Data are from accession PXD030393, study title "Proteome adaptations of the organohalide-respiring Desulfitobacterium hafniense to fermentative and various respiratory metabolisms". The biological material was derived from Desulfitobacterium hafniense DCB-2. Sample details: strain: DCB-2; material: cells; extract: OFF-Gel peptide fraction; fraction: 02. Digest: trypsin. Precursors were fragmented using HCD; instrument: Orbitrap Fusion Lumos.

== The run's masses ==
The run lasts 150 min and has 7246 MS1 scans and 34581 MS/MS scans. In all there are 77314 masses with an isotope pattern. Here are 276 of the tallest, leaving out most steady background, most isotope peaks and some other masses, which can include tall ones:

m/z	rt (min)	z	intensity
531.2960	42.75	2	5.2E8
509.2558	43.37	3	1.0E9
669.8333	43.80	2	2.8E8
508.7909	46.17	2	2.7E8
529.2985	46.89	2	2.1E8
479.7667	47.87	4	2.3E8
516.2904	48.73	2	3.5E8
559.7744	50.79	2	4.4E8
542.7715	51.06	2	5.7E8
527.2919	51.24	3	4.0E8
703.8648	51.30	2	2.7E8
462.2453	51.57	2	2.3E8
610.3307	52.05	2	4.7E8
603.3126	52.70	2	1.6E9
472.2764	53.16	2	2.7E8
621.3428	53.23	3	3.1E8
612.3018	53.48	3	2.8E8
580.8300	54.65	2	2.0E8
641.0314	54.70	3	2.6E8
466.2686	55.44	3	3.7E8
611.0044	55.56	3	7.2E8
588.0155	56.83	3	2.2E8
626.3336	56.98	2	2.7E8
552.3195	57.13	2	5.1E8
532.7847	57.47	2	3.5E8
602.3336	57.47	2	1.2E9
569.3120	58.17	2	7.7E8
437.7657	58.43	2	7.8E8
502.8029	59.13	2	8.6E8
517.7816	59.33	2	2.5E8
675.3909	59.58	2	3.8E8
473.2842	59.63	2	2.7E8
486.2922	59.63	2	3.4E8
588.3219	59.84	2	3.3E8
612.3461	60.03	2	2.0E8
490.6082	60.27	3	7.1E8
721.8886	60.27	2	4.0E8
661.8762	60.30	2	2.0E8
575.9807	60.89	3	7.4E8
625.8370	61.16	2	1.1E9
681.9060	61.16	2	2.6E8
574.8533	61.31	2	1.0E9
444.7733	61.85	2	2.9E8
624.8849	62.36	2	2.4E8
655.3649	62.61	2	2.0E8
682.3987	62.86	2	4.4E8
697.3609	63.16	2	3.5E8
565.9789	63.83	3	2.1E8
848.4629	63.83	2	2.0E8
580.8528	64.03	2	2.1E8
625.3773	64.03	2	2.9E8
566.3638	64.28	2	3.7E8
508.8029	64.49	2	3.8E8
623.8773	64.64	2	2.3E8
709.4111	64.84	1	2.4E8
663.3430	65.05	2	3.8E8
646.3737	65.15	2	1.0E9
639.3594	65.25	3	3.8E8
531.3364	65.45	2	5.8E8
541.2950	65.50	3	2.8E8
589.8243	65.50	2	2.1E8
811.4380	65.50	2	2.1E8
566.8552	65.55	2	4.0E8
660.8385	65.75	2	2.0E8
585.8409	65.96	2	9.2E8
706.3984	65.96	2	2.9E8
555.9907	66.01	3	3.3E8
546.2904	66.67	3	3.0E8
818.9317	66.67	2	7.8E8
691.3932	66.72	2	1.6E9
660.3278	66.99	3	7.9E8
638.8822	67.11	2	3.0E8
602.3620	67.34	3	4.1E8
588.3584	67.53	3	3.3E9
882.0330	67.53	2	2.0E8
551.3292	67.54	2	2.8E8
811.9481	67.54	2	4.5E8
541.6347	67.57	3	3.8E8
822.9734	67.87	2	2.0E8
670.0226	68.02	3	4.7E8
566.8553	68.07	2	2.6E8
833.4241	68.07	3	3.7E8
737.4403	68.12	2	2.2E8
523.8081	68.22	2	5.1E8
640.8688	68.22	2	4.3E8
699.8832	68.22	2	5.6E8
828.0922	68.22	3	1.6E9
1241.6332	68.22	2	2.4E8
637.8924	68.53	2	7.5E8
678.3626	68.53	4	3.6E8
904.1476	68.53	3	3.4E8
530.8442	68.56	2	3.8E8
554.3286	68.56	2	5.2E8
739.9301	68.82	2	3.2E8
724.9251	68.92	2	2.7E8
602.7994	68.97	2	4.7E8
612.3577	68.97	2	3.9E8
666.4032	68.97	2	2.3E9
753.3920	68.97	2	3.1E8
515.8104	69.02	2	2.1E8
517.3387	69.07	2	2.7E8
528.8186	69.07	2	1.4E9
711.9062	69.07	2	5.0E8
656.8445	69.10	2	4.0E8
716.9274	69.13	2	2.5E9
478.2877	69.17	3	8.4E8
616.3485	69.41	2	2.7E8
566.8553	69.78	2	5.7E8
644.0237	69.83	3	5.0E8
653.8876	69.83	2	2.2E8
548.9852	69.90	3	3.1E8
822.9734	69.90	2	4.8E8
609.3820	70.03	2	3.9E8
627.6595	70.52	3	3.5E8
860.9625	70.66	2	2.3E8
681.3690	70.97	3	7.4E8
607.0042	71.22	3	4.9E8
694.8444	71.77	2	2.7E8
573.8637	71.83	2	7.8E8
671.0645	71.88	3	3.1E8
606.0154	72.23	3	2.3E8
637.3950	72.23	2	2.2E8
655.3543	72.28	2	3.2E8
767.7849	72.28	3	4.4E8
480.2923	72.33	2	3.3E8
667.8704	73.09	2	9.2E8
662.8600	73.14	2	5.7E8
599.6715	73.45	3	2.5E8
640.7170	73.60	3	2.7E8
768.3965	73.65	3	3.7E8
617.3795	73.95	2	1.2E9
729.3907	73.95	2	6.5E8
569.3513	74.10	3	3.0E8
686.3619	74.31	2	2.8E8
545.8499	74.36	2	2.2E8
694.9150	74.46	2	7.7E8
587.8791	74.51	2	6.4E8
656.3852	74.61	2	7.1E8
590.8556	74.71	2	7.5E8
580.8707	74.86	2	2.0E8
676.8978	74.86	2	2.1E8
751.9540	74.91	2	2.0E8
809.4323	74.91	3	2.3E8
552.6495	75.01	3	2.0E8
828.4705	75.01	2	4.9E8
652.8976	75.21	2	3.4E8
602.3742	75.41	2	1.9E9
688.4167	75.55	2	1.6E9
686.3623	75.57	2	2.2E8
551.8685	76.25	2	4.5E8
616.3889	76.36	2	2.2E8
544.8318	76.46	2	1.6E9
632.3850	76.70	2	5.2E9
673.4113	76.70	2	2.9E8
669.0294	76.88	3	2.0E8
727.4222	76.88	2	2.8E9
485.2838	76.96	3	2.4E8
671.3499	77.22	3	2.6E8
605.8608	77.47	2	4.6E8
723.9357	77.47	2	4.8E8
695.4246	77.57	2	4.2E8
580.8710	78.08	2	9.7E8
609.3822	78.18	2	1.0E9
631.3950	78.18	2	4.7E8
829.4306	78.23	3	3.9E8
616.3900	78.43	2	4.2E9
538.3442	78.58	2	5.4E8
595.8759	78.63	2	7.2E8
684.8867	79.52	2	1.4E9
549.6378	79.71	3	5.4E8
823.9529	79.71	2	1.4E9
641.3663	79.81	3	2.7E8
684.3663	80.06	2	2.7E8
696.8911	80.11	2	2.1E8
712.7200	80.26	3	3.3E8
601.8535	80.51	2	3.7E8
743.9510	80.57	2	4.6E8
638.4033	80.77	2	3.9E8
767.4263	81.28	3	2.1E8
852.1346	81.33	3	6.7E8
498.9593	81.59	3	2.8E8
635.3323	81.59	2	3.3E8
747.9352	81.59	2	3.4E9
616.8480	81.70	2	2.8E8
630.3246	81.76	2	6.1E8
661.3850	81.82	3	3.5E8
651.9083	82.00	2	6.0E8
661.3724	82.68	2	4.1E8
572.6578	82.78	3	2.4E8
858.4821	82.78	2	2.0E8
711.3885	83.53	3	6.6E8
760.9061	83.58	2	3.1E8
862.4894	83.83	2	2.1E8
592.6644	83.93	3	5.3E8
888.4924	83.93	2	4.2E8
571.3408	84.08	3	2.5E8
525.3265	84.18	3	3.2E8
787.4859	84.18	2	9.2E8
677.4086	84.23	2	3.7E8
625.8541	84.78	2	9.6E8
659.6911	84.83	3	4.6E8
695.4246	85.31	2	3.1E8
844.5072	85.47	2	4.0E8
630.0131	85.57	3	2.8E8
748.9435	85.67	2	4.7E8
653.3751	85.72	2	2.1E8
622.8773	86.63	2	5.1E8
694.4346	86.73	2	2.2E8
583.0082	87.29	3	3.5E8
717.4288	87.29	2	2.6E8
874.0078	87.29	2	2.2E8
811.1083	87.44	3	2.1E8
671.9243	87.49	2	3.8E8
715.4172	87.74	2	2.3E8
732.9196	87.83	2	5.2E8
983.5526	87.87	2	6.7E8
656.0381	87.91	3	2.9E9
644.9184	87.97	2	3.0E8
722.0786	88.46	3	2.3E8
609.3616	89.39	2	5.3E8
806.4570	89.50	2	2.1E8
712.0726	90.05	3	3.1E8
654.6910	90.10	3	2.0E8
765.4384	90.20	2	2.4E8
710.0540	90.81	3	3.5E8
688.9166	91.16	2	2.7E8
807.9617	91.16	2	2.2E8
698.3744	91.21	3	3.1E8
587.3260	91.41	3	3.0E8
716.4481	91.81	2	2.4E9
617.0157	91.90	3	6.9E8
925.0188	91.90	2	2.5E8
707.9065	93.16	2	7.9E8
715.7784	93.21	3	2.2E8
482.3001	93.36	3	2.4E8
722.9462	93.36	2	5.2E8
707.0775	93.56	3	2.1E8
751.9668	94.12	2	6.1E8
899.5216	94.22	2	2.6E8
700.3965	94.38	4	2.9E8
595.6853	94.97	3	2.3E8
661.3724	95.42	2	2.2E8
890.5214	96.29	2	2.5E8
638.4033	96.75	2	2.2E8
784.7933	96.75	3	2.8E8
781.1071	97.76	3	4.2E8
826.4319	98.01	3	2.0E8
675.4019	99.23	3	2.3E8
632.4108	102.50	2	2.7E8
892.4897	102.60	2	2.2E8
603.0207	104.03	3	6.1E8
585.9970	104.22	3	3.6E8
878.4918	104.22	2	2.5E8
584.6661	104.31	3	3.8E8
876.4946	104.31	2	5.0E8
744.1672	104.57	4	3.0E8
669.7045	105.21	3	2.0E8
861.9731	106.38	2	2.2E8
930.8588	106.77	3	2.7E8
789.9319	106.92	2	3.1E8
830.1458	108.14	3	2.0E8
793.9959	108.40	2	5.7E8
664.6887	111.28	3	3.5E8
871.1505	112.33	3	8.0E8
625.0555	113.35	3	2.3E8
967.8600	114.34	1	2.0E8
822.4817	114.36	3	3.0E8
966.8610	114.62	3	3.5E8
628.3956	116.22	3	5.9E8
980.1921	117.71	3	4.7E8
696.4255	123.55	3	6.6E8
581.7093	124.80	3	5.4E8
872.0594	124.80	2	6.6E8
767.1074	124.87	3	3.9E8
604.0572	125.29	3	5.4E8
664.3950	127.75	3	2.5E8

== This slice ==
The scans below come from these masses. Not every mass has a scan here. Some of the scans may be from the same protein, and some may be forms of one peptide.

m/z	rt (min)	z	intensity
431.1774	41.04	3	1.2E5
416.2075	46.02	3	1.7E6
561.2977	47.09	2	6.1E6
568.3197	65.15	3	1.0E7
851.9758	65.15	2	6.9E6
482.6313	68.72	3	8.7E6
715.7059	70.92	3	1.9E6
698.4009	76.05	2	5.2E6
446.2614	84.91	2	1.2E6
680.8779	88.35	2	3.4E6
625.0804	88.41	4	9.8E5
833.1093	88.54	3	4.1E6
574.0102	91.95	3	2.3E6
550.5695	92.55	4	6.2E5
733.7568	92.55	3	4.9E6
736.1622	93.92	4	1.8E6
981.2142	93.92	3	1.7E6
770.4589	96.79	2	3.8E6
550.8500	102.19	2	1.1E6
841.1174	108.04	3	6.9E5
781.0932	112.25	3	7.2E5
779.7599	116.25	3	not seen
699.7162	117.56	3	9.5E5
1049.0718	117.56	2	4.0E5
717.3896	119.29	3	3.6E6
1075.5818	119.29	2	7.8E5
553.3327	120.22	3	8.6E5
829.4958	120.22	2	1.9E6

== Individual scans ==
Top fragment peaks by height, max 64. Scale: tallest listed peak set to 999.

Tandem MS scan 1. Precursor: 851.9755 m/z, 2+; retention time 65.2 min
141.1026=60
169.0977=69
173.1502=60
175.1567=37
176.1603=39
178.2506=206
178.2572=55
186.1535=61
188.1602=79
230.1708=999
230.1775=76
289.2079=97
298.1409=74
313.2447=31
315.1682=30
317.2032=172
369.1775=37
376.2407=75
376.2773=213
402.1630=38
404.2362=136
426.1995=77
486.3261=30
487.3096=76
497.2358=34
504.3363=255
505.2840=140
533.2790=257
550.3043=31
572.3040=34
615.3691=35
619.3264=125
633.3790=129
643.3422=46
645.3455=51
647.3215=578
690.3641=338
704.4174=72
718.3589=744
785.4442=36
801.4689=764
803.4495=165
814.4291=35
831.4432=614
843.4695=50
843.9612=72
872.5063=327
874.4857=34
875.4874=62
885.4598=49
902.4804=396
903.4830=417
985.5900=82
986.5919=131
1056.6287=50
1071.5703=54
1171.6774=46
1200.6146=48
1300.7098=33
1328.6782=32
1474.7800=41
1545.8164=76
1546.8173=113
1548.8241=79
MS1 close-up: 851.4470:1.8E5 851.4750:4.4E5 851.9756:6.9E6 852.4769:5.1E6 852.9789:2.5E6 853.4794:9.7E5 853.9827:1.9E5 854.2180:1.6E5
Sequences that fit: {"[TMT6plex]-SSENALAPAEQK[TMT6plex]": "almost certain"}
Protein: Propeptide PepSY amd peptidase M4 (Dhaf_1316, B8G254)
Ions assigned:
int. AP-CO	141.1026
int. AP	169.0977
cleaved tag	230.1708
a1	289.2079
int. PAE	298.1409
b1	317.2032
int. APAE	369.1775
a2	376.2407
y1	376.2773
int. SENA	402.1630
b2	404.2362
int. PAEQ	426.1995
y2-H2O	486.3261
y2-NH3	487.3096
y2	504.3363
a3	505.2840
b3	533.2790
y3-H2O	615.3691
a4	619.3264
y3	633.3790
b4	647.3215
a5	690.3641
y4	704.4174
b5	718.3589
y5	801.4689
a6	803.4495
b6	831.4432
prec-NH3(2+)	843.4695
y6	872.5063
a7	874.4857
b7-NH3	885.4598
b7	902.4804
b7 iso1	903.4830
y7	985.5900
y8	1056.6287

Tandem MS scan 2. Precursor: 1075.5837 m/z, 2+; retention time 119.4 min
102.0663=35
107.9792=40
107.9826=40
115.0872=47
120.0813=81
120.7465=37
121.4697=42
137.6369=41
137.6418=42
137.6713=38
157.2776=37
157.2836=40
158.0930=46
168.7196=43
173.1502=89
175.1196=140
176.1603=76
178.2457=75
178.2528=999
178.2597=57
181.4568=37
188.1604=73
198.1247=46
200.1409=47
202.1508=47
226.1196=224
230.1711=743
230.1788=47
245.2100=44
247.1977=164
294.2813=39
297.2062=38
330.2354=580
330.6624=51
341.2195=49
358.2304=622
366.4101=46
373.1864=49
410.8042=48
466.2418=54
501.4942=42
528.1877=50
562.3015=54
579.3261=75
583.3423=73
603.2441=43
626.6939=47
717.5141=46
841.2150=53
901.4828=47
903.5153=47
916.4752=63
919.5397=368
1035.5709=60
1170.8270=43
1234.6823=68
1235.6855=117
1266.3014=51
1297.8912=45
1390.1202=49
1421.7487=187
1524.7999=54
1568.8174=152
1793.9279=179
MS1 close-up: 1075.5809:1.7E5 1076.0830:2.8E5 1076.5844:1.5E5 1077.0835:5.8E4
Sequences that fit: {"[TMT6plex]-QPQFGETVDNLILSGFR": "highly likely"}
Protein: Putative signal transduction protein with CBS and DRTGG domains (Dhaf_2409, B8FTK3)
Ions assigned:
immonium F	120.0813
y1-NH3	158.0930
y1	175.1196
cleaved tag	230.1711
a1	330.2354
int. NLI	341.2195
b1	358.2304
int. PQF	373.1864
y4	466.2418
y5-NH3	562.3015
y5	579.3261
b3	583.3423
b6	916.4752
y8	919.5397
y11	1234.6823

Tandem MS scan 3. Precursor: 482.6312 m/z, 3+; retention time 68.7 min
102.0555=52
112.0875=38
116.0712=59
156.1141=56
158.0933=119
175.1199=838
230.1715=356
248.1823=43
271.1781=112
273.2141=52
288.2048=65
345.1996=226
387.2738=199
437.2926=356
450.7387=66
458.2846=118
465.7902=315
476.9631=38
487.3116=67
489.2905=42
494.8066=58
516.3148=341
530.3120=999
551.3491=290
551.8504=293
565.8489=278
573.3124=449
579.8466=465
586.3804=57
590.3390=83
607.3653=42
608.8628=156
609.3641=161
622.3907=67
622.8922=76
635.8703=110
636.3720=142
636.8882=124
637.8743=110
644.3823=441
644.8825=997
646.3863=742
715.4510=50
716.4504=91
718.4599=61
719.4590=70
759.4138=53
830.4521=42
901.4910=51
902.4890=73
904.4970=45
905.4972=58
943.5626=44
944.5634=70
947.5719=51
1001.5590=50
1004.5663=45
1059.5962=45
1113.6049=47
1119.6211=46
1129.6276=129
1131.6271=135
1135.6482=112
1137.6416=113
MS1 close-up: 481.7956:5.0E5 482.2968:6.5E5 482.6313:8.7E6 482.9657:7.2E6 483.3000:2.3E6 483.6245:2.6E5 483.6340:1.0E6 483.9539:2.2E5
Sequences that fit: {"[TMT6plex]-DLDK[TMT6plex]EVIR": "almost certain"}
Protein: Uncharacterized protein (Dhaf_2700, B8FWB4)
Ions assigned:
immonium E	102.0555
immonium R-NH3	112.0875
y1-NH3	158.0933
y1	175.1199
cleaved tag	230.1715
y2-NH3	271.1781
y2	288.2048
b1	345.1996
y3	387.2738
y5(2+)	437.2926
b2	458.2846
b4(2+)	465.7902
int. K[TMT6plex]E	487.3116
y6(2+)	494.8066
y4	516.3148
b5(2+)	530.3120
y7(2+)	551.3491
y7(2+) iso1	551.8504
b3	573.3124
b6(2+)	579.8466
int. LDK[TMT6plex]	586.3804

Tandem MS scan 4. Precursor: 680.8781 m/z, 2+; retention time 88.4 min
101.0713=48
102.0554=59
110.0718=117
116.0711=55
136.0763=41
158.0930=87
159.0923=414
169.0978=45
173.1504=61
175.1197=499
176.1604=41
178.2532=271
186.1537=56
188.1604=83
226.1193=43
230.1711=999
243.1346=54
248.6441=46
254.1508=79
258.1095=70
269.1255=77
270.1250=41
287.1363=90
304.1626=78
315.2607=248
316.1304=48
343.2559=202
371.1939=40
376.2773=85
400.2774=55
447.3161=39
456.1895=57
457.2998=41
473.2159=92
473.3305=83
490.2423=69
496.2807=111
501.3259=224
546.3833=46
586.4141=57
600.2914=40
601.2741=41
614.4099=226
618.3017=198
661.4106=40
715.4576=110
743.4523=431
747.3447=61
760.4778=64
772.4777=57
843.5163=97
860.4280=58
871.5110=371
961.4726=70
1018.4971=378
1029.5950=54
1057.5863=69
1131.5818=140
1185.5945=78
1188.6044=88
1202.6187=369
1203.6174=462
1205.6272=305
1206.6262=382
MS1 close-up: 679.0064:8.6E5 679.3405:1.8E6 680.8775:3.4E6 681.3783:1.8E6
Sequences that fit: {"[TMT6plex]-IGTLEQWER": "almost certain"}
Protein: Formamidopyrimidine-DNA glycosylase (Dhaf_0761, B8FW39)
Ions assigned:
immonium Q	101.0713
immonium E	102.0554
y1-NH3	158.0930
immonium W	159.0923
y1	175.1197
cleaved tag	230.1711
int. LE	243.1346
int. EQ	258.1095
y2-NH3	287.1363
y2	304.1626
a1	315.2607
int. WE	316.1304
b1	343.2559
int. LEQ	371.1939
b2	400.2774
y3-NH3	473.2159
a3	473.3305
y3	490.2423
b3	501.3259
a4	586.4141
y4-H2O	600.2914
y4-NH3	601.2741
b4	614.4099
y4	618.3017
a5	715.4576
b5	743.4523
y5	747.3447
a6	843.5163
y6	860.4280
b6	871.5110
y7	961.4726
y8	1018.4971
a7	1029.5950
b7	1057.5863

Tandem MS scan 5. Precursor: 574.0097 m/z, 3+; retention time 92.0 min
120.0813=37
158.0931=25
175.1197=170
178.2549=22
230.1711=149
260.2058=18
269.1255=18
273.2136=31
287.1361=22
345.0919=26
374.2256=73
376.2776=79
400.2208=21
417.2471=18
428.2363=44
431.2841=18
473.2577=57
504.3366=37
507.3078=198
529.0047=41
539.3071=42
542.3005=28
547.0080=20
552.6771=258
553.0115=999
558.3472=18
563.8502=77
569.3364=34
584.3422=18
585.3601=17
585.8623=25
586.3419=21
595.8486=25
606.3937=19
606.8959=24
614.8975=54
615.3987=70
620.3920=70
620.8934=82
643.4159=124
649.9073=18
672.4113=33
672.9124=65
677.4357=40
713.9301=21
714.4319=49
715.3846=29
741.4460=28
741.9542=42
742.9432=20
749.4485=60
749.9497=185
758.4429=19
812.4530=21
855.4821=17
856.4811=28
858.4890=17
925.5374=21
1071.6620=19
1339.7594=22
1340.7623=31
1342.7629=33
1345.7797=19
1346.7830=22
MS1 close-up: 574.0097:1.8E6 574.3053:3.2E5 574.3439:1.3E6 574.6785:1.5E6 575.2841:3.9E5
Sequences that fit: {"[TMT6plex]-M[Oxidation]DK[TMT6plex]LDLILER": "about even", "[TMT6plex]-M[Oxidation]DK[TMT6plex]LDIILER": "about even"}
The sequence fits with Ile and with Leu.
Protein: Uncharacterized protein (Dhaf_2700, B8FWB4)
Ions assigned (first sequence):
y1-NH3	158.0931
y1	175.1197
cleaved tag	230.1711
y2-NH3	287.1361
y3-NH3	400.2208
y3	417.2471
b2-CH4SO	428.2363
b5(2+)	539.3071
prec-CH4SO(3+)	552.6771
b6(2+)	595.8486
y8(2+)	614.8975
y8(2+) iso1	615.3987
y5	643.4159
y9(2+)	672.4113
y6	758.4429

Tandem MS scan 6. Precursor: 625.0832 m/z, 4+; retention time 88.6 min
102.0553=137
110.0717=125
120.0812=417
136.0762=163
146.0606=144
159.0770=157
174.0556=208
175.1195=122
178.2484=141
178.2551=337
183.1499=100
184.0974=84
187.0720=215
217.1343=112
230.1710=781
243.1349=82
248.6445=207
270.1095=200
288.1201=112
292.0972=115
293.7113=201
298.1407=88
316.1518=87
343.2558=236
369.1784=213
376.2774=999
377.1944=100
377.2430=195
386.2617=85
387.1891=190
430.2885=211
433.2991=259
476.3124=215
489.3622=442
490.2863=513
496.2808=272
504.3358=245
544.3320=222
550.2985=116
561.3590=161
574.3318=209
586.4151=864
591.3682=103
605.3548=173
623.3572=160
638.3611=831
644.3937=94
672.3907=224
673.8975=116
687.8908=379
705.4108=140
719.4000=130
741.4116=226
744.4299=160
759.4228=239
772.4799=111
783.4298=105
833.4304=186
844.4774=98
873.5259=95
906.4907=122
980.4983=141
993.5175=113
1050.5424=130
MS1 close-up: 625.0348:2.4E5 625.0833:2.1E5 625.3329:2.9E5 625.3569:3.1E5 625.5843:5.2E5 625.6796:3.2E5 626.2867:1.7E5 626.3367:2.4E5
Sequences that fit: {"[TMT6plex]-LSNQSFSGM[Oxidation]IDAQTGEPLK[TMT6plex]": "almost certain"}
Protein: Propeptide PepSY amd peptidase M4 (Dhaf_1316, B8G254)
Ions assigned:
immonium E	102.0553
immonium F	120.0812
cleaved tag	230.1710
int. TGE-H2O	270.1095
int. TGE	288.1201
int. SGM[Oxidation]	292.0972
y3(2+)	293.7113
b1	343.2558
y1	376.2774
b2	430.2885
y2	489.3622
b3	544.3320
y3	586.4151
a4	644.3937
b4	672.3907
b5-H2O	741.4116
b5	759.4228
y5	772.4799
y6	873.5259
b6	906.4907
b7	993.5175
b8	1050.5424

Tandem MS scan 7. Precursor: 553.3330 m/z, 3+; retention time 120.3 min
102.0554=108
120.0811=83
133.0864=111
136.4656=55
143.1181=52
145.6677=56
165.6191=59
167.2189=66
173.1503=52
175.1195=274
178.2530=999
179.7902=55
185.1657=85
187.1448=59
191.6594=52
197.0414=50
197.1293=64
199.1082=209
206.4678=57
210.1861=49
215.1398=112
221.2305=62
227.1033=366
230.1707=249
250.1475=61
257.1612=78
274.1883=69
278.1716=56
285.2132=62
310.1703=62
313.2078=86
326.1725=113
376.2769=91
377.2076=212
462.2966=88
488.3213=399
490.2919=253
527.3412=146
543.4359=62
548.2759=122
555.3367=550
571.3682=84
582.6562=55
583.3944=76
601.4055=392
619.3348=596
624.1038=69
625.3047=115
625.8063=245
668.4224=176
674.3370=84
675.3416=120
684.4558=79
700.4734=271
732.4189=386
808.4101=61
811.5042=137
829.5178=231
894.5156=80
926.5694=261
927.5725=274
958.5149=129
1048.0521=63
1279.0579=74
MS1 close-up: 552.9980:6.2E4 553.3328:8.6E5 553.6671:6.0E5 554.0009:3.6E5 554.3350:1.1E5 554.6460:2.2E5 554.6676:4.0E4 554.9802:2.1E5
Sequences that fit: {"[TMT6plex]-M[Oxidation]LELPEVLTLVR": "almost certain"}
Protein: Formamidopyrimidine-DNA glycosylase (Dhaf_0761, B8FW39)
Ions assigned:
immonium E	102.0554
y1	175.1195
cleaved tag	230.1707
y2-NH3	257.1612
y2	274.1883
int. PEV	326.1725
b1	377.2076
a2	462.2966
y4	488.3213
b2	490.2919
b3-CH4SO	555.3367
y5-H2O	583.3944
y5	601.4055
b3	619.3348
b4-CH4SO	668.4224
y6	700.4734
b4	732.4189
y7-H2O	811.5042
y7	829.5178
b6-CH4SO	894.5156
y8	926.5694
y8 iso1	927.5725
b6	958.5149

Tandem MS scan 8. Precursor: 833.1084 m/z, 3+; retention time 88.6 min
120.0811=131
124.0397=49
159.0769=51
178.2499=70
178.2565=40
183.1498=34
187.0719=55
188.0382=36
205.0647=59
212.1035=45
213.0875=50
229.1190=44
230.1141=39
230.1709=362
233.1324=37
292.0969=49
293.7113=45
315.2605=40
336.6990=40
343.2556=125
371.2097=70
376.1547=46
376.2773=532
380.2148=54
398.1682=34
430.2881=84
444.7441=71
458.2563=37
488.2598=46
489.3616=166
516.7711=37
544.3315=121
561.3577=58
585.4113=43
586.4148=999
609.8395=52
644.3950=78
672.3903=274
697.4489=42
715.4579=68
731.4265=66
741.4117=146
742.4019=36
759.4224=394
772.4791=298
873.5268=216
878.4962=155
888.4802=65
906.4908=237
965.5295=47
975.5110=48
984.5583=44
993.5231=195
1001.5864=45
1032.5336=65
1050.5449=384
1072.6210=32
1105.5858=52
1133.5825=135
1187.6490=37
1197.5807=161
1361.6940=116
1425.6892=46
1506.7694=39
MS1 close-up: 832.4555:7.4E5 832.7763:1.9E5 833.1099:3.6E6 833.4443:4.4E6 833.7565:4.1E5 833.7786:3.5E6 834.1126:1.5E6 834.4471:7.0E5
The same neutral mass as scan 6, in a different charge state and at about the same time. Shared peaks include scan 6's b7, b8, y1, y2, y3, y3(2+), y5 and y6.
Sequences that fit: {"[TMT6plex]-LSNQSFSGM[Oxidation]IDAQTGEPLK[TMT6plex]": "almost certain"}
Protein: Propeptide PepSY amd peptidase M4 (Dhaf_1316, B8G254)
Ions assigned:
immonium F	120.0811
int. TG	159.0769
int. DA	187.0719
int. GM[Oxidation]	205.0647
int. QT-H2O	212.1035
int. ID	229.1190
int. QT	230.1141
cleaved tag	230.1709
int. SGM[Oxidation]	292.0969
y3(2+)	293.7113
a1	315.2605
b1	343.2556
int. M[Oxidation]ID	376.1547
y1	376.2773
b2	430.2881
y2	489.3616
b3	544.3315
y3	586.4148
a4	644.3950
b4	672.3903
y4-H2O	697.4489
y4	715.4579
a5	731.4265
b5-H2O	741.4117
b5-NH3	742.4019
b5	759.4224
y5	772.4791
y6	873.5268
a6	878.4962
b6-H2O	888.4802
b6	906.4908
a7	965.5295
b7-H2O	975.5110
y7-NH3	984.5583
b7	993.5231
y7	1001.5864
b8-H2O	1032.5336
b8	1050.5449
y8	1072.6210
b9-CH4SO	1133.5825
y9	1187.6490
b9	1197.5807
b11-CH4SO	1361.6940
b11	1425.6892

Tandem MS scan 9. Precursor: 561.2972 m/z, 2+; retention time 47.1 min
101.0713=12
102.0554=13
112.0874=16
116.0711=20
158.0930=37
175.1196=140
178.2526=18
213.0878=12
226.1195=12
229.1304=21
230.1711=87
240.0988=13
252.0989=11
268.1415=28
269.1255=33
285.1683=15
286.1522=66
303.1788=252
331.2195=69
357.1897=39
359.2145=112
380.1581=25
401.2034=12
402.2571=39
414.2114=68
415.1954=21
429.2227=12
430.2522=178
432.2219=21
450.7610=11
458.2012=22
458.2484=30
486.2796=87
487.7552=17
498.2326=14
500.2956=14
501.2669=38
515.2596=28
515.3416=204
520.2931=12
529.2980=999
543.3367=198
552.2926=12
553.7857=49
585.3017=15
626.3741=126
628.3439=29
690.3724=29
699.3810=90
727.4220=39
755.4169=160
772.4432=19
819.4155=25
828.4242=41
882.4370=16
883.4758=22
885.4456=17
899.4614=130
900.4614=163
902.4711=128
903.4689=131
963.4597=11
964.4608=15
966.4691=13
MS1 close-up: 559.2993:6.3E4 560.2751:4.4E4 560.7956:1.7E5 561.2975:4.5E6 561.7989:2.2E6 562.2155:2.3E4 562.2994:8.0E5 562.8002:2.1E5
Sequences that fit: {"[TMT6plex]-EAIM[Oxidation]EQR": "almost certain"}
Protein: Smf/DprA SLOG domain-containing protein (Dhaf_0674, B8FVV3)
Ions assigned:
immonium Q	101.0713
immonium E	102.0554
immonium R-NH3	112.0874
y1-NH3	158.0930
y1	175.1196
cleaved tag	230.1711
y2-H2O	285.1683
y2-NH3	286.1522
y2	303.1788
a1	331.2195
b1	359.2145
a2	402.2571
y3-H2O	414.2114
y3-NH3	415.1954
b2	430.2522
y3	432.2219
y4-CH4SO	515.2596
a3	515.3416
prec-CH4SO(2+)	529.2980
b3	543.3367
prec-H2O(2+)	552.2926
b4-CH4SO	626.3741
y5-CH4SO	628.3439
b4	690.3724
y6-CH4SO	699.3810
b5-CH4SO	755.4169
b5	819.4155
b6-CH4SO	883.4758

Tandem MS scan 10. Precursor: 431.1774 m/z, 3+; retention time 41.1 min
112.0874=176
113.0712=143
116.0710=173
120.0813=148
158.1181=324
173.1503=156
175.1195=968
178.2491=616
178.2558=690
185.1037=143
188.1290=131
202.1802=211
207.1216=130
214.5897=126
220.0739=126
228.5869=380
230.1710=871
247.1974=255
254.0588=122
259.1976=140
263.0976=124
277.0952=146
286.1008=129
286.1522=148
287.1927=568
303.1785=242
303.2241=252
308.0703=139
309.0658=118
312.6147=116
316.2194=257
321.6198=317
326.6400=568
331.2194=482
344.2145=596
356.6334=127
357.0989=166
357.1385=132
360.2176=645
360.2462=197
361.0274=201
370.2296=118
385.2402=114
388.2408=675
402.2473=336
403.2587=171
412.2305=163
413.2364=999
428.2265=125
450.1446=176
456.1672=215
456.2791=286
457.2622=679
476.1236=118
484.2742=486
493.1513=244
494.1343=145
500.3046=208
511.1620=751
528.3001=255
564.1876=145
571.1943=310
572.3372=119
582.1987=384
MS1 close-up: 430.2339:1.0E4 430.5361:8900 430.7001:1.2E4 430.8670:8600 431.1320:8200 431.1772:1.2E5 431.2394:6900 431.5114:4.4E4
Sequences that fit: unknown

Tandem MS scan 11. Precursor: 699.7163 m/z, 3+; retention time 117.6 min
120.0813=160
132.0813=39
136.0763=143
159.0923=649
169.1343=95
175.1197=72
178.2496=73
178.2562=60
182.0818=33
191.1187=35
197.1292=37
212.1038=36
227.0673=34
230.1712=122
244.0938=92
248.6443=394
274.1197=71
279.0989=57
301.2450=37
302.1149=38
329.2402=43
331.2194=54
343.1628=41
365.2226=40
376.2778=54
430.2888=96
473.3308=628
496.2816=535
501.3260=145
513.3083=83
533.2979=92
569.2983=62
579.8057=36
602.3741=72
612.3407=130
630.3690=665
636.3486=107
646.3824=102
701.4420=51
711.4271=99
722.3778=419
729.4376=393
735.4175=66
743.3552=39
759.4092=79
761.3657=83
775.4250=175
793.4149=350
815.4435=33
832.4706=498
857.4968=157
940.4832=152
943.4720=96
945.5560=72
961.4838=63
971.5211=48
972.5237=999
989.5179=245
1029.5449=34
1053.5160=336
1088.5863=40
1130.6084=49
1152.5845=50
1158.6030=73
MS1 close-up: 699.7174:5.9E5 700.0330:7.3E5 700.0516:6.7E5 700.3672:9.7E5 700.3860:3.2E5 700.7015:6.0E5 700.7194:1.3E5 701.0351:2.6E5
Sequences that fit: {"[TMT6plex]-VM[Oxidation]GLEYDVLPVANYLR": "almost certain"}
Protein: Peptidase M24 (Dhaf_2855, B8FXF9)
Ions assigned:
immonium Y	136.0763
y1	175.1197
cleaved tag	230.1712
a1	301.2450
b1	329.2402
b3	533.2979
y5	636.3486
b4	646.3824
b5-CH4SO	711.4271
y6	735.4175
b5	775.4250
y7-NH3	815.4435
y7	832.4706
y8	945.5560
b7-CH4SO	989.5179
b7	1053.5160
b8-CH4SO	1088.5863
b8	1152.5845

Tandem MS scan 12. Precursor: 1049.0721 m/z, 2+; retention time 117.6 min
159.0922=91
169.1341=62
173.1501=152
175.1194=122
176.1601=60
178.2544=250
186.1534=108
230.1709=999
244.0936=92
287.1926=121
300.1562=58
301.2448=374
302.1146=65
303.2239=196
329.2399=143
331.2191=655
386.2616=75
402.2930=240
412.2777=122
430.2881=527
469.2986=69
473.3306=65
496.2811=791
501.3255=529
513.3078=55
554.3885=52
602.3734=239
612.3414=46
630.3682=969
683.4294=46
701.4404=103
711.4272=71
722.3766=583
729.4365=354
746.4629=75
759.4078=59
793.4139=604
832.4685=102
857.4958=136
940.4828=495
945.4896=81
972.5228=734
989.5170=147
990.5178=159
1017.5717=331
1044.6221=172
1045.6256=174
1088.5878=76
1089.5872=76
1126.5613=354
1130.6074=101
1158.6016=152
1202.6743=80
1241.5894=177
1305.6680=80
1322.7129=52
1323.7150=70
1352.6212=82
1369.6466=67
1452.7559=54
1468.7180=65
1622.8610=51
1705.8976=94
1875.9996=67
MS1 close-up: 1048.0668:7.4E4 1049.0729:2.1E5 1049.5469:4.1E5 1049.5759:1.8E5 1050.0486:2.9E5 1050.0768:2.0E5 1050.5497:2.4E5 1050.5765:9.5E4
The same neutral mass as scan 11, in a different charge state and at about the same time. Recurring here: scan 11's b1, y1 and y7.
Sequences that fit: {"[TMT6plex]-VM[Oxidation]GLEYDVLPVANYLR": "highly likely"}
Protein: Peptidase M24 (Dhaf_2855, B8FXF9)
Ions assigned:
y1	175.1194
cleaved tag	230.1709
a1	301.2448
b1	329.2399
b2-CH4SO	412.2777
b3-CH4SO	469.2986
b5-CH4SO	711.4272
y7	832.4685
b7-CH4SO	989.5170
b7-CH4SO iso1	990.5178
y9	1044.6221
y9 iso1	1045.6256
b8-CH4SO	1088.5878
b8-CH4SO iso1	1089.5872
y11	1322.7129
y11 iso1	1323.7150

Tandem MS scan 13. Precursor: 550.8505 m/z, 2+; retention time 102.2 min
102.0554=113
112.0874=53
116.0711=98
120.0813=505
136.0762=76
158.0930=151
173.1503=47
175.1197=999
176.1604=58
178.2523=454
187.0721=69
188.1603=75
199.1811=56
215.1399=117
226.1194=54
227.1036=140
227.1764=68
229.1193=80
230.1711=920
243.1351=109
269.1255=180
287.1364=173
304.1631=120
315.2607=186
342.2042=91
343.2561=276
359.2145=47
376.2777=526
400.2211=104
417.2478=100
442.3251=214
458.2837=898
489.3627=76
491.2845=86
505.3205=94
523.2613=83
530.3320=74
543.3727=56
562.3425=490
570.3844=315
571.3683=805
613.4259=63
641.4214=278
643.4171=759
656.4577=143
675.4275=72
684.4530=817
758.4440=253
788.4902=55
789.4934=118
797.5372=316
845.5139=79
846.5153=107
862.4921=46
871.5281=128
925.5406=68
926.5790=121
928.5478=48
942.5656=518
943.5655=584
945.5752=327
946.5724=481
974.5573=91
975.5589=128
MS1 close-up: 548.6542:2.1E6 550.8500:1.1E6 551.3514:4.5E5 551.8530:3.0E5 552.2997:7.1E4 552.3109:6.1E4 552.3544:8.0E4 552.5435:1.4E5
Sequences that fit: {"[TMT6plex]-LDLILER": "about even", "[TMT6plex]-LDIILER": "about even"}
The sequence fits with Ile and with Leu.
Protein: Uncharacterized protein (Dhaf_2700, B8FWB4)
Ions assigned (first sequence):
immonium E	102.0554
immonium R-NH3	112.0874
y1-NH3	158.0930
y1	175.1197
int. LI-CO	199.1811
int. LE-CO	215.1399
int. LI	227.1764
int. DL	229.1193
cleaved tag	230.1711
int. LE	243.1351
y2-NH3	287.1364
y2	304.1631
a1	315.2607
int. DLI	342.2042
b1	343.2561
y3-NH3	400.2211
y3	417.2478
b2	458.2837
y4	530.3320
a3	543.3727
b3	571.3683
y5	643.4171
a4	656.4577
b4	684.4530
y6	758.4440
b5	797.5372
b6	926.5790

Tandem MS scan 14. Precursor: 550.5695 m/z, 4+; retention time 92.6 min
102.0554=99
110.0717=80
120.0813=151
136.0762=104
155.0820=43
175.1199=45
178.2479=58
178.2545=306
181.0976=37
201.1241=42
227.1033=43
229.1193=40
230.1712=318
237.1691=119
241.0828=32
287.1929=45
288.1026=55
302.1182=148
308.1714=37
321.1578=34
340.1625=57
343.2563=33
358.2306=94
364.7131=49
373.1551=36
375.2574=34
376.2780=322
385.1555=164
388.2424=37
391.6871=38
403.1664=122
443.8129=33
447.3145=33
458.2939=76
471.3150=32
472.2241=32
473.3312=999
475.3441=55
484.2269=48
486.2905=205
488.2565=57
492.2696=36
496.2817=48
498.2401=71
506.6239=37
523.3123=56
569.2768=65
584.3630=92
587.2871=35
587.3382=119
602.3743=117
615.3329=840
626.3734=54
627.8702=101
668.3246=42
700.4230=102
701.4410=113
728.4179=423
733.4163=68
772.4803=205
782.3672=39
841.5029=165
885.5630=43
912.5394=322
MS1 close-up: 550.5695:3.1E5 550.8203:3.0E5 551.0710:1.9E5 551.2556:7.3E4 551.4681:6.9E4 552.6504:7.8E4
Sequences that fit: {"[TMT6plex]-GAQEILAPGM[Oxidation]TIAVEPK[TMT6plex]": "almost certain"}
Protein: Peptidase M24 (Dhaf_2855, B8FXF9)
Ions assigned:
immonium E	102.0554
int. PG	155.0820
int. VE-CO	201.1241
int. EP	227.1033
int. VE	229.1193
cleaved tag	230.1712
y2(2+)	237.1691
b1	287.1929
int. PGM[Oxidation]	302.1182
b2	358.2306
int. APGM[Oxidation]	373.1551
y1	376.2780
int. PGM[Oxidation]T	403.1664
a3	458.2939
y2	473.3312
b3	486.2905
y3-H2O	584.3630
int. PGM[Oxidation]TIA	587.2871
a4	587.3382
y3	602.3743
b4	615.3329
a5	700.4230
y4	701.4410
b5	728.4179
y5	772.4803
b6	841.5029
y6	885.5630
b7	912.5394

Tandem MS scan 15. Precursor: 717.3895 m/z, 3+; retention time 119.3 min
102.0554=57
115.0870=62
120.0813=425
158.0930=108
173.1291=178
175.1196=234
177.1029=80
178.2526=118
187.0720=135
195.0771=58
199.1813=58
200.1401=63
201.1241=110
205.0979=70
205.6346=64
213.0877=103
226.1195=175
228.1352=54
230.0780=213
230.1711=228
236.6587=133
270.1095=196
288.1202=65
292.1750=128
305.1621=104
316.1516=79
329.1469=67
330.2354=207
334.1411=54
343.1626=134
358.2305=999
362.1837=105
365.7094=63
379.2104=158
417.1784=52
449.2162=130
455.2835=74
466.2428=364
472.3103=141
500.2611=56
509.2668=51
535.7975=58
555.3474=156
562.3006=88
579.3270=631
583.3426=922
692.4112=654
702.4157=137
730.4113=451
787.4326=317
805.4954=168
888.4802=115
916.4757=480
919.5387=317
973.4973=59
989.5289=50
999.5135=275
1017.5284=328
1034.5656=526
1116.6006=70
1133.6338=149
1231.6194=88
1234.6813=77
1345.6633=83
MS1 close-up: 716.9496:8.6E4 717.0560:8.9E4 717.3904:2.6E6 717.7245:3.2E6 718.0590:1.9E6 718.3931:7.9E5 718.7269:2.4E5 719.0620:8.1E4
The same neutral mass as scan 2, at another charge and at about the same time. Shared peaks include scan 2's b1, b3, b6, y1, y4, y5, y8 and y11.
Sequences that fit: {"[TMT6plex]-QPQFGETVDNLILSGFR": "almost certain"}
Protein: Putative signal transduction protein with CBS and DRTGG domains (Dhaf_2409, B8FTK3)
Ions assigned:
immonium E	102.0554
immonium F	120.0813
y1-NH3	158.0930
int. TV-CO	173.1291
y1	175.1196
int. FG-CO	177.1029
int. GE	187.0720
int. NL-CO	200.1401
int. TV	201.1241
int. FG	205.0979
int. PQ	226.1195
int. NL	228.1352
int. DN	230.0780
cleaved tag	230.1711
int. GET-H2O	270.1095
int. GET	288.1202
y2-NH3	305.1621
int. TVD	316.1516
int. VDN	329.1469
a1	330.2354
int. FGE	334.1411
int. DNL	343.1626
b1	358.2305
y3-NH3	362.1837
y3	379.2104
y4-NH3	449.2162
b2	455.2835
y4	466.2428
a3	555.3474
y5-NH3	562.3006
y5	579.3270
b3	583.3426
y6	692.4112
a4	702.4157
b4	730.4113
b5	787.4326
y7	805.4954
a6	888.4802
b6	916.4757
y8	919.5387
a7	989.5289
b7-H2O	999.5135
b7	1017.5284
y9	1034.5656
b8	1116.6006
y10	1133.6338
b9	1231.6194
y11	1234.6813
b10	1345.6633

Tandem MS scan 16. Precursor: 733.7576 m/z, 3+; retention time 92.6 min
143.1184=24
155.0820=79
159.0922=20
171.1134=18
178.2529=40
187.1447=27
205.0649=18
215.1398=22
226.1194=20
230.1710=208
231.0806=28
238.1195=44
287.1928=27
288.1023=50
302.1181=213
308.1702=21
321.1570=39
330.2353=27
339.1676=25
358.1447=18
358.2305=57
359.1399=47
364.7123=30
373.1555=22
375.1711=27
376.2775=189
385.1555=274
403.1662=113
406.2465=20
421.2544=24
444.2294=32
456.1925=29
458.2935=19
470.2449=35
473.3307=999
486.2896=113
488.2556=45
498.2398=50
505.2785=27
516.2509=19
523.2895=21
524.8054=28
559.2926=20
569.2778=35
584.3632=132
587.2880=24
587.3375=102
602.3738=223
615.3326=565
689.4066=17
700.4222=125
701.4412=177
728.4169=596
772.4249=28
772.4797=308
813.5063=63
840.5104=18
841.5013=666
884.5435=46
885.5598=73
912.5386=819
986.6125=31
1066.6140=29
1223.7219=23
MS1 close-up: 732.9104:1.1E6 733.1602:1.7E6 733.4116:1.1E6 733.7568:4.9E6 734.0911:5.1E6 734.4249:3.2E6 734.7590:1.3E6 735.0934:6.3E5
The same neutral mass as scan 14, at another charge and at about the same time. Shared peaks include that scan's b6, b7, y1, y2, y3, y4, y5 and y6.
Sequences that fit: {"[TMT6plex]-GAQEILAPGM[Oxidation]TIAVEPK[TMT6plex]": "almost certain"}
Protein: Peptidase M24 (Dhaf_2855, B8FXF9)
Ions assigned:
int. AV-CO	143.1184
int. PG	155.0820
int. AV	171.1134
int. TI-CO	187.1447
int. GM[Oxidation]	205.0649
int. TI	215.1398
int. APG	226.1194
cleaved tag	230.1710
b1	287.1928
int. PGM[Oxidation]	302.1181
a2	330.2353
b2	358.2305
int. APGM[Oxidation]	373.1555
y1	376.2775
int. PGM[Oxidation]T	403.1662
a3	458.2935
y2	473.3307
b3	486.2896
int. PGM[Oxidation]TI	516.2509
y3-H2O	584.3632
int. PGM[Oxidation]TIA	587.2880
a4	587.3375
y3	602.3738
b4	615.3326
a5	700.4222
y4	701.4412
b5	728.4169
y5	772.4797
a6	813.5063
b6	841.5013
a7	884.5435
y6	885.5598
b7	912.5386
y7	986.6125
b9	1066.6140
y10-CH4SO	1223.7219

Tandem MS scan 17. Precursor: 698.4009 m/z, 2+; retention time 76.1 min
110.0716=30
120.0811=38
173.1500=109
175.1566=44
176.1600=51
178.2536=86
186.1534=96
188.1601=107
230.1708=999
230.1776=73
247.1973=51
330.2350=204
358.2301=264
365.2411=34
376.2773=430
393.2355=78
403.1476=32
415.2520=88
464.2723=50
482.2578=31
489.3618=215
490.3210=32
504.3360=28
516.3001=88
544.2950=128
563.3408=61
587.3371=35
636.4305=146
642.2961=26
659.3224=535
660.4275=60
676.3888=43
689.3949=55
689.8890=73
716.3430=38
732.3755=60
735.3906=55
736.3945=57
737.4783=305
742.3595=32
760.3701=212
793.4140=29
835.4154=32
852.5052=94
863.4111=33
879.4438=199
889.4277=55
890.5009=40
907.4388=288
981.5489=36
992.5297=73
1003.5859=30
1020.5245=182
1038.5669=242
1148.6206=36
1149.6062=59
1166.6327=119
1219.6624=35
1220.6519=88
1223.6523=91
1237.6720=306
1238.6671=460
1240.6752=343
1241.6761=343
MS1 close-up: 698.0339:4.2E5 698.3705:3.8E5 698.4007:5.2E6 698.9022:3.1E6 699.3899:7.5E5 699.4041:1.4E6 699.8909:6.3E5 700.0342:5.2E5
Sequences that fit: {"[TMT6plex]-QGEDTFLK[TMT6plex]": "almost certain"}
Protein: Propeptide PepSY amd peptidase M4 (Dhaf_1316, B8G254)
Ions assigned:
immonium F	120.0811
cleaved tag	230.1708
a1	330.2350
b1	358.2301
y1	376.2773
int. GEDT	403.1476
b2	415.2520
y2	489.3618
a3	516.3001
b3	544.2950
y3	636.4305
b4-NH3	642.2961
b4	659.3224
prec-H2O(2+)	689.3949
prec-NH3(2+)	689.8890
a5	732.3755
y4	737.4783
b5-H2O	742.3595
b5	760.3701
y5	852.5052
a6	879.4438
b6-H2O	889.4277
b6	907.4388
y6	981.5489
a7	992.5297
b7	1020.5245
y7	1038.5669

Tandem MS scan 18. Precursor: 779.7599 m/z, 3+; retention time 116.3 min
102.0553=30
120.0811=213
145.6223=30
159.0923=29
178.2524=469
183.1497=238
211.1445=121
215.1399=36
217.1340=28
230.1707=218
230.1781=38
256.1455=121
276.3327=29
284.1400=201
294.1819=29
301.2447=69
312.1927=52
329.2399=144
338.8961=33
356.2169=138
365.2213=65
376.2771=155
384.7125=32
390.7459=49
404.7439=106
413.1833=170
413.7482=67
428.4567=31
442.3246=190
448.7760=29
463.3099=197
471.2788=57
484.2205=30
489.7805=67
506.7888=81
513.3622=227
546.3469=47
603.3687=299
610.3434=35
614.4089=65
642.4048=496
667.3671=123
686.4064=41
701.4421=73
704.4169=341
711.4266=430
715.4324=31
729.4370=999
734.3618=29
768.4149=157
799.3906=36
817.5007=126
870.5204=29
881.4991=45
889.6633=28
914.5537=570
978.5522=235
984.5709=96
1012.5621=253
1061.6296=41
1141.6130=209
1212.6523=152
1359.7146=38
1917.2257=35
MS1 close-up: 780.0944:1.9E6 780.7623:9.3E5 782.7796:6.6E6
Sequences that fit: {"[TMT6plex]-VLAESPWEAFPLTGM[Oxidation]SK[TMT6plex]": "almost certain"}
Protein: Peptidase M24 (Dhaf_2855, B8FXF9)
Ions assigned:
immonium E	102.0553
immonium F	120.0811
immonium W	159.0923
int. PL-CO	183.1497
int. PL	211.1445
int. LT	215.1399
cleaved tag	230.1707
int. PW-CO	256.1455
int. PW	284.1400
int. PLT-H2O	294.1819
a1	301.2447
int. PLT	312.1927
b1	329.2399
y1	376.2771
y5(2+)	384.7125
int. PWE	413.1833
b2	442.3246
y2	463.3099
int. PWEA	484.2205
y7(2+)	489.7805
b3	513.3622
y3-CH4SO	546.3469
y4-CH4SO	603.3687
y3	610.3434
a4	614.4089
b4	642.4048
y4	667.3671
a5	701.4421
y5-CH4SO	704.4169
b5-H2O	711.4266
b5	729.4370
y5	768.4149
y6-CH4SO	817.5007
y6	881.4991
y7-CH4SO	914.5537
y7	978.5522
a7	984.5709
b7	1012.5621
y8-CH4SO	1061.6296
b8	1141.6130
b9	1212.6523
b10	1359.7146

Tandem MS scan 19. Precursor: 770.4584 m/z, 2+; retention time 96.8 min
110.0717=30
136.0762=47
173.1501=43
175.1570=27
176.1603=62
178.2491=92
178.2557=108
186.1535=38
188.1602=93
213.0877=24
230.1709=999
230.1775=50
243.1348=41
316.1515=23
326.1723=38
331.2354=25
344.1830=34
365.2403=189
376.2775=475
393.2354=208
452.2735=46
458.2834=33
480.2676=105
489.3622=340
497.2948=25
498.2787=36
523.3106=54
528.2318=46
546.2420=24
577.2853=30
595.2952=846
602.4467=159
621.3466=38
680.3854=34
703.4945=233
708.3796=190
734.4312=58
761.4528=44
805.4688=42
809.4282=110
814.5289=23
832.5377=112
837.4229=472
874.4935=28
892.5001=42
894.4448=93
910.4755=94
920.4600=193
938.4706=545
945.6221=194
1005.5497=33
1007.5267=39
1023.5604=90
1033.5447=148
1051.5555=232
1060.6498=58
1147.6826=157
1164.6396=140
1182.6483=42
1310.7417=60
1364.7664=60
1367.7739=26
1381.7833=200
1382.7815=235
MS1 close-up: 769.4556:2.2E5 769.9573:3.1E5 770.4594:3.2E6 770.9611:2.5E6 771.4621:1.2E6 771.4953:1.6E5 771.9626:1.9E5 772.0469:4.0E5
Sequences that fit: {"[TMT6plex]-YSDLETIIK[TMT6plex]": "almost certain"}
Protein: UDP-glucose 4-epimerase (Dhaf_4455, B8FVQ7)
Ions assigned:
immonium Y	136.0762
cleaved tag	230.1709
int. LE	243.1348
int. SDL	316.1515
int. LET-H2O	326.1723
int. LET	344.1830
a1	365.2403
y1	376.2775
b1	393.2354
a2	452.2735
b2	480.2676
y2	489.3622
b3-H2O	577.2853
b3	595.2952
y3	602.4467
a4	680.3854
y4	703.4945
b4	708.3796
prec-H2O(2+)	761.4528
a5	809.4282
y5-H2O	814.5289
y5	832.5377
b5	837.4229
a6	910.4755
b6-H2O	920.4600
b6	938.4706
y6	945.6221
a7	1023.5604
b7-H2O	1033.5447
b7	1051.5555
y7	1060.6498
y8	1147.6826
b8	1164.6396

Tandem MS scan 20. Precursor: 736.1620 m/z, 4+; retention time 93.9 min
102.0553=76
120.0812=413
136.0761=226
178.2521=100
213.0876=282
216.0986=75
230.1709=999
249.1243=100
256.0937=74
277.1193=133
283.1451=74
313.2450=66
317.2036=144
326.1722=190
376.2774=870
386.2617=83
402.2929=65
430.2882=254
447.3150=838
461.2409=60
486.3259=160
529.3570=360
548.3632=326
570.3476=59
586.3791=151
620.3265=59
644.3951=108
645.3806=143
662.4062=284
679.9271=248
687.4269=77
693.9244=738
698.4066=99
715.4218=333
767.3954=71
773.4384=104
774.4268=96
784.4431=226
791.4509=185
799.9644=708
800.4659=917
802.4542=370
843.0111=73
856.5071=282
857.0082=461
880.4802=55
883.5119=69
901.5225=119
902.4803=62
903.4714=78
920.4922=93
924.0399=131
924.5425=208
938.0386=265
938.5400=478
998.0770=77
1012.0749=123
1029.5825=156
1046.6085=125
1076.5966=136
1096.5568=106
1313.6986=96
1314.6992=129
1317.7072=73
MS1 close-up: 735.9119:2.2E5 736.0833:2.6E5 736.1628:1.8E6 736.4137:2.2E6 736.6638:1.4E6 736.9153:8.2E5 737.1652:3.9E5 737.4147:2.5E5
Sequences that fit: {"[TMT6plex]-SLVGESVQK[TMT6plex]PDLYFEENTAK[TMT6plex]": "almost certain"}
Protein: UDP-glucose 4-epimerase (Dhaf_4455, B8FVQ7)
Ions assigned:
immonium E	102.0553
immonium F	120.0812
immonium Y	136.0761
int. PD	213.0876
int. NT	216.0986
cleaved tag	230.1709
int. FE-CO	249.1243
int. FE	277.1193
b1	317.2036
int. PDL	326.1722
y1	376.2774
a2	402.2929
b2	430.2882
y2	447.3150
int. QK[TMT6plex]	486.3259
b3	529.3570
y3	548.3632
int. K[TMT6plex]PD	570.3476
b4	586.3791
y4-H2O	644.3951
y4-NH3	645.3806
y4	662.4062
a5	687.4269
b9(2+)	693.9244
int. QK[TMT6plex]PD	698.4066
b5	715.4218
y5-H2O	773.4384
y5-NH3	774.4268
b6-H2O	784.4431
y5	791.4509
b11(2+)	799.9644
b11(2+) iso1	800.4659
b6	802.4542
b12(2+)	856.5071
b12(2+) iso1	857.0082
b7-H2O	883.5119
b7	901.5225
y6-H2O	902.4803
y6-NH3	903.4714
y6	920.4922
b13(2+)	938.0386
b13(2+) iso1	938.5400
b8	1029.5825

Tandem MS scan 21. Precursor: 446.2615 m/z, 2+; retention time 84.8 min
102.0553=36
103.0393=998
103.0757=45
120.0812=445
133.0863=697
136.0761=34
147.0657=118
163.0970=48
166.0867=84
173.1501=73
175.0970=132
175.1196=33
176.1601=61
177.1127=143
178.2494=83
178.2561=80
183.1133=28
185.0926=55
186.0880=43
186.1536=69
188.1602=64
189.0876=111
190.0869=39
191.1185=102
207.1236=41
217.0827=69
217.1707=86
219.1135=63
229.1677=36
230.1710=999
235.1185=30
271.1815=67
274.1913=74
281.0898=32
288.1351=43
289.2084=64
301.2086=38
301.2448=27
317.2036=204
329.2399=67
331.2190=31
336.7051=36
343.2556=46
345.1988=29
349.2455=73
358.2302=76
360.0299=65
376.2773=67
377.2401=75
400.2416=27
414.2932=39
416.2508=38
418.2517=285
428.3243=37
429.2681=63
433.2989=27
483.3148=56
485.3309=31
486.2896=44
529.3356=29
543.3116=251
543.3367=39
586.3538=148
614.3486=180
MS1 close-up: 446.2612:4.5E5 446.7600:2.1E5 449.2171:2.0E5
Sequences that fit: no confident match

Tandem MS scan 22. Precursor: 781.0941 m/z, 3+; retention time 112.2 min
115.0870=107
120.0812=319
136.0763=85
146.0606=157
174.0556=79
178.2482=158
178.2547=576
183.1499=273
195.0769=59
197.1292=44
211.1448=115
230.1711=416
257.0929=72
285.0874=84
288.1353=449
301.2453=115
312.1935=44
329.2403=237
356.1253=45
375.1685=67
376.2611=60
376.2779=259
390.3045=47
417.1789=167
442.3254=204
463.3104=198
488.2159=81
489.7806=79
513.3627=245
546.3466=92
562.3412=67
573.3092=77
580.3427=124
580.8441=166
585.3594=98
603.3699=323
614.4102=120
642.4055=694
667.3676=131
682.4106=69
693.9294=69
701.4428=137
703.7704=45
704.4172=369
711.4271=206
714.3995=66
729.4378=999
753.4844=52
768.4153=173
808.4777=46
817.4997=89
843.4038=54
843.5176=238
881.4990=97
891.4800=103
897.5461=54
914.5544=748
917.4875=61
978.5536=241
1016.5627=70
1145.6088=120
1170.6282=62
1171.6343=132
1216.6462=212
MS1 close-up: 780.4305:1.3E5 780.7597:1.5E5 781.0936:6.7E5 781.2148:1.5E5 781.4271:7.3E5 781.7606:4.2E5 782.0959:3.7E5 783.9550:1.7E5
Relative to scan 18, the neutral mass is about 4.00 Da heavier. The peaks in common include scan 18's b5, y1, y2, y4, y5, y6, y7 and y7(2+). Moved by the same mass: that scan's b7 to 1016.5627, b8 to 1145.6088, b9 to 1216.6462.
Sequences that fit: {"[TMT6plex]-VLAESPW[Trp->Kynurenin]EAFPLTGM[Oxidation]SK[TMT6plex]": "highly likely"}
Protein: Peptidase M24 (Dhaf_2855, B8FXF9)
Ions assigned:
immonium F	120.0812
int. PL-CO	183.1499
int. PL	211.1448
cleaved tag	230.1711
int. PW[Trp->Kynurenin]	288.1353
a1	301.2453
int. PLT	312.1935
b1	329.2403
int. SPW[Trp->Kynurenin]	375.1685
y1	376.2779
int. PW[Trp->Kynurenin]E	417.1789
b2	442.3254
y2	463.3104
int. PW[Trp->Kynurenin]EA	488.2159
y7(2+)	489.7806
b3	513.3627
y3-CH4SO	546.3466
y4-CH4SO	603.3699
a4	614.4102
b4	642.4055
y4	667.3676
a5	701.4428
y5-CH4SO	704.4172
b5-H2O	711.4271
b5	729.4378
y5	768.4153
b6-H2O	808.4777
y6-CH4SO	817.4997
y6	881.4990
y7-CH4SO	914.5544
y7	978.5536
b7	1016.5627
b8	1145.6088
b9	1216.6462

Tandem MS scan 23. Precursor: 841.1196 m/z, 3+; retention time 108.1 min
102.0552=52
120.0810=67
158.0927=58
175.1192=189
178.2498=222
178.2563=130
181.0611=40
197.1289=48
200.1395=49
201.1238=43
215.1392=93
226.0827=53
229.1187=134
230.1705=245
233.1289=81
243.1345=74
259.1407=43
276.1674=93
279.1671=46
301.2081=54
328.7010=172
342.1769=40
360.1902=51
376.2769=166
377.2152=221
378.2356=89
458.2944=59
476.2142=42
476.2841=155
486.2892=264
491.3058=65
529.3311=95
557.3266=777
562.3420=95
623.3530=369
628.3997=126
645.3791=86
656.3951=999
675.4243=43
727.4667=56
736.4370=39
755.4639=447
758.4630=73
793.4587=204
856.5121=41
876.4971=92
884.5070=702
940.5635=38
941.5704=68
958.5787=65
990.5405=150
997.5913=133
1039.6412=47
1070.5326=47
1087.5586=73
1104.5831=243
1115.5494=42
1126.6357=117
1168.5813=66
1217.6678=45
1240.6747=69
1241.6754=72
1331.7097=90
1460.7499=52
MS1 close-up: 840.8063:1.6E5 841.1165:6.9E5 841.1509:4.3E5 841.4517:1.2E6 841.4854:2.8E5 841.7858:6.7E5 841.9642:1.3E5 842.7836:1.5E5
Sequences that fit: {"[TMT6plex]-AGQAVVELENLNNM[Oxidation]GIFVTTR": "almost certain"}
Protein: Smf/DprA SLOG domain-containing protein (Dhaf_0674, B8FVV3)
Ions assigned:
immonium E	102.0552
immonium F	120.0810
y1-NH3	158.0927
y1	175.1192
int. VT	201.1238
int. EL-CO	215.1392
int. VE	229.1187
cleaved tag	230.1705
int. EL	243.1345
y2-NH3	259.1407
y2	276.1674
b1	301.2081
int. NLN	342.1769
y3-NH3	360.1902
y3	377.2152
a3	458.2944
y4	476.2841
b3	486.2892
a4	529.3311
b4	557.3266
y5	623.3530
a5	628.3997
b5	656.3951
a6	727.4667
y6	736.4370
b6	755.4639
y7	793.4587
a7	856.5121
y8-CH4SO	876.4971
b7	884.5070
y9-CH4SO	990.5405
b8	997.5913
y10-CH4SO	1104.5831
b9	1126.6357
y10	1168.5813
y11-CH4SO	1217.6678
b10	1240.6747
b10 iso1	1241.6754
y12-CH4SO	1331.7097
y13-CH4SO	1460.7499

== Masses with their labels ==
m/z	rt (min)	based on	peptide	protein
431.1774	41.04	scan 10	unlabelled	-
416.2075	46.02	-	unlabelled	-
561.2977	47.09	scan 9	[TMT6plex]-EAIM[Oxidation]EQR	Smf/DprA SLOG domain-containing protein (B8FVV3)
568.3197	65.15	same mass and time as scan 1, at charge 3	[TMT6plex]-SSENALAPAEQK[TMT6plex]	Propeptide PepSY amd peptidase M4 (B8G254)
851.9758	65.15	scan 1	[TMT6plex]-SSENALAPAEQK[TMT6plex]	Propeptide PepSY amd peptidase M4 (B8G254)
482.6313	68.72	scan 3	[TMT6plex]-DLDK[TMT6plex]EVIR	Uncharacterized protein (B8FWB4)
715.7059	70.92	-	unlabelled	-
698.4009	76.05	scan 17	[TMT6plex]-QGEDTFLK[TMT6plex]	Propeptide PepSY amd peptidase M4 (B8G254)
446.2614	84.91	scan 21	unlabelled	-
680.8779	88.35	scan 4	[TMT6plex]-IGTLEQWER	Formamidopyrimidine-DNA glycosylase (B8FW39)
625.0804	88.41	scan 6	[TMT6plex]-LSNQSFSGM[Oxidation]IDAQTGEPLK[TMT6plex]	Propeptide PepSY amd peptidase M4 (B8G254)
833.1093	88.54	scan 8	[TMT6plex]-LSNQSFSGM[Oxidation]IDAQTGEPLK[TMT6plex]	Propeptide PepSY amd peptidase M4 (B8G254)
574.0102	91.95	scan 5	[TMT6plex]-M[Oxidation]DK[TMT6plex]LDLILER (I or L uncertain)	Uncharacterized protein (B8FWB4)
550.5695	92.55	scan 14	[TMT6plex]-GAQEILAPGM[Oxidation]TIAVEPK[TMT6plex]	Peptidase M24 (B8FXF9)
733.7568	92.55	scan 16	[TMT6plex]-GAQEILAPGM[Oxidation]TIAVEPK[TMT6plex]	Peptidase M24 (B8FXF9)
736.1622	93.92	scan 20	[TMT6plex]-SLVGESVQK[TMT6plex]PDLYFEENTAK[TMT6plex]	UDP-glucose 4-epimerase (B8FVQ7)
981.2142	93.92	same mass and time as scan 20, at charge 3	[TMT6plex]-SLVGESVQK[TMT6plex]PDLYFEENTAK[TMT6plex]	UDP-glucose 4-epimerase (B8FVQ7)
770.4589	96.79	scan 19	[TMT6plex]-YSDLETIIK[TMT6plex]	UDP-glucose 4-epimerase (B8FVQ7)
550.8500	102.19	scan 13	[TMT6plex]-LDLILER (I or L uncertain)	Uncharacterized protein (B8FWB4)
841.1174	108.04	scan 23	[TMT6plex]-AGQAVVELENLNNM[Oxidation]GIFVTTR	Smf/DprA SLOG domain-containing protein (B8FVV3)
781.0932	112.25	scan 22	[TMT6plex]-VLAESPW[Trp->Kynurenin]EAFPLTGM[Oxidation]SK[TMT6plex]	Peptidase M24 (B8FXF9)
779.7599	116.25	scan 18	[TMT6plex]-VLAESPWEAFPLTGM[Oxidation]SK[TMT6plex]	Peptidase M24 (B8FXF9)
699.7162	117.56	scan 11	[TMT6plex]-VM[Oxidation]GLEYDVLPVANYLR	Peptidase M24 (B8FXF9)
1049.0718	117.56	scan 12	[TMT6plex]-VM[Oxidation]GLEYDVLPVANYLR	Peptidase M24 (B8FXF9)
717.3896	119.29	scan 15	[TMT6plex]-QPQFGETVDNLILSGFR	Putative signal transduction protein with CBS and DRTGG domains (B8FTK3)
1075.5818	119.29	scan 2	[TMT6plex]-QPQFGETVDNLILSGFR	Putative signal transduction protein with CBS and DRTGG domains (B8FTK3)
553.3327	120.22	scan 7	[TMT6plex]-M[Oxidation]LELPEVLTLVR	Formamidopyrimidine-DNA glycosylase (B8FW39)
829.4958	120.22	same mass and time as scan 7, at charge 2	[TMT6plex]-M[Oxidation]LELPEVLTLVR	Formamidopyrimidine-DNA glycosylase (B8FW39)

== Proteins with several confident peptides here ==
- Scans 1, 6, 8 and 17: 3 peptides of Propeptide PepSY amd peptidase M4 (Dhaf_1316, B8G254). These scans cover residues 269-287, 312-323 and 510-517 of its 742 residues.
- Scans 3, 5 and 13: 3 peptides of Uncharacterized protein (Dhaf_2700, B8FWB4). These scans cover residues 1-10 and 123-130 of its 145 residues.
- Scans 4 and 7: 2 peptides of Formamidopyrimidine-DNA glycosylase (Dhaf_0761, B8FW39). These scans cover residues 1-12 and 192-200 of its 281 residues.
- Scans 9 and 23: 2 peptides of Smf/DprA SLOG domain-containing protein (Dhaf_0674, B8FVV3). These scans cover residues 83-103 and 210-216 of its 413 residues.
- Scans 11, 12, 14, 16, 18 and 22: 3 peptides of Peptidase M24 (Dhaf_2855, B8FXF9). These scans cover residues 65-81, 96-111 and 342-358 of its 394 residues.
- Scans 19 and 20: 2 peptides of UDP-glucose 4-epimerase (Dhaf_4455, B8FVQ7). These scans cover residues 78-97 and 307-315 of its 330 residues.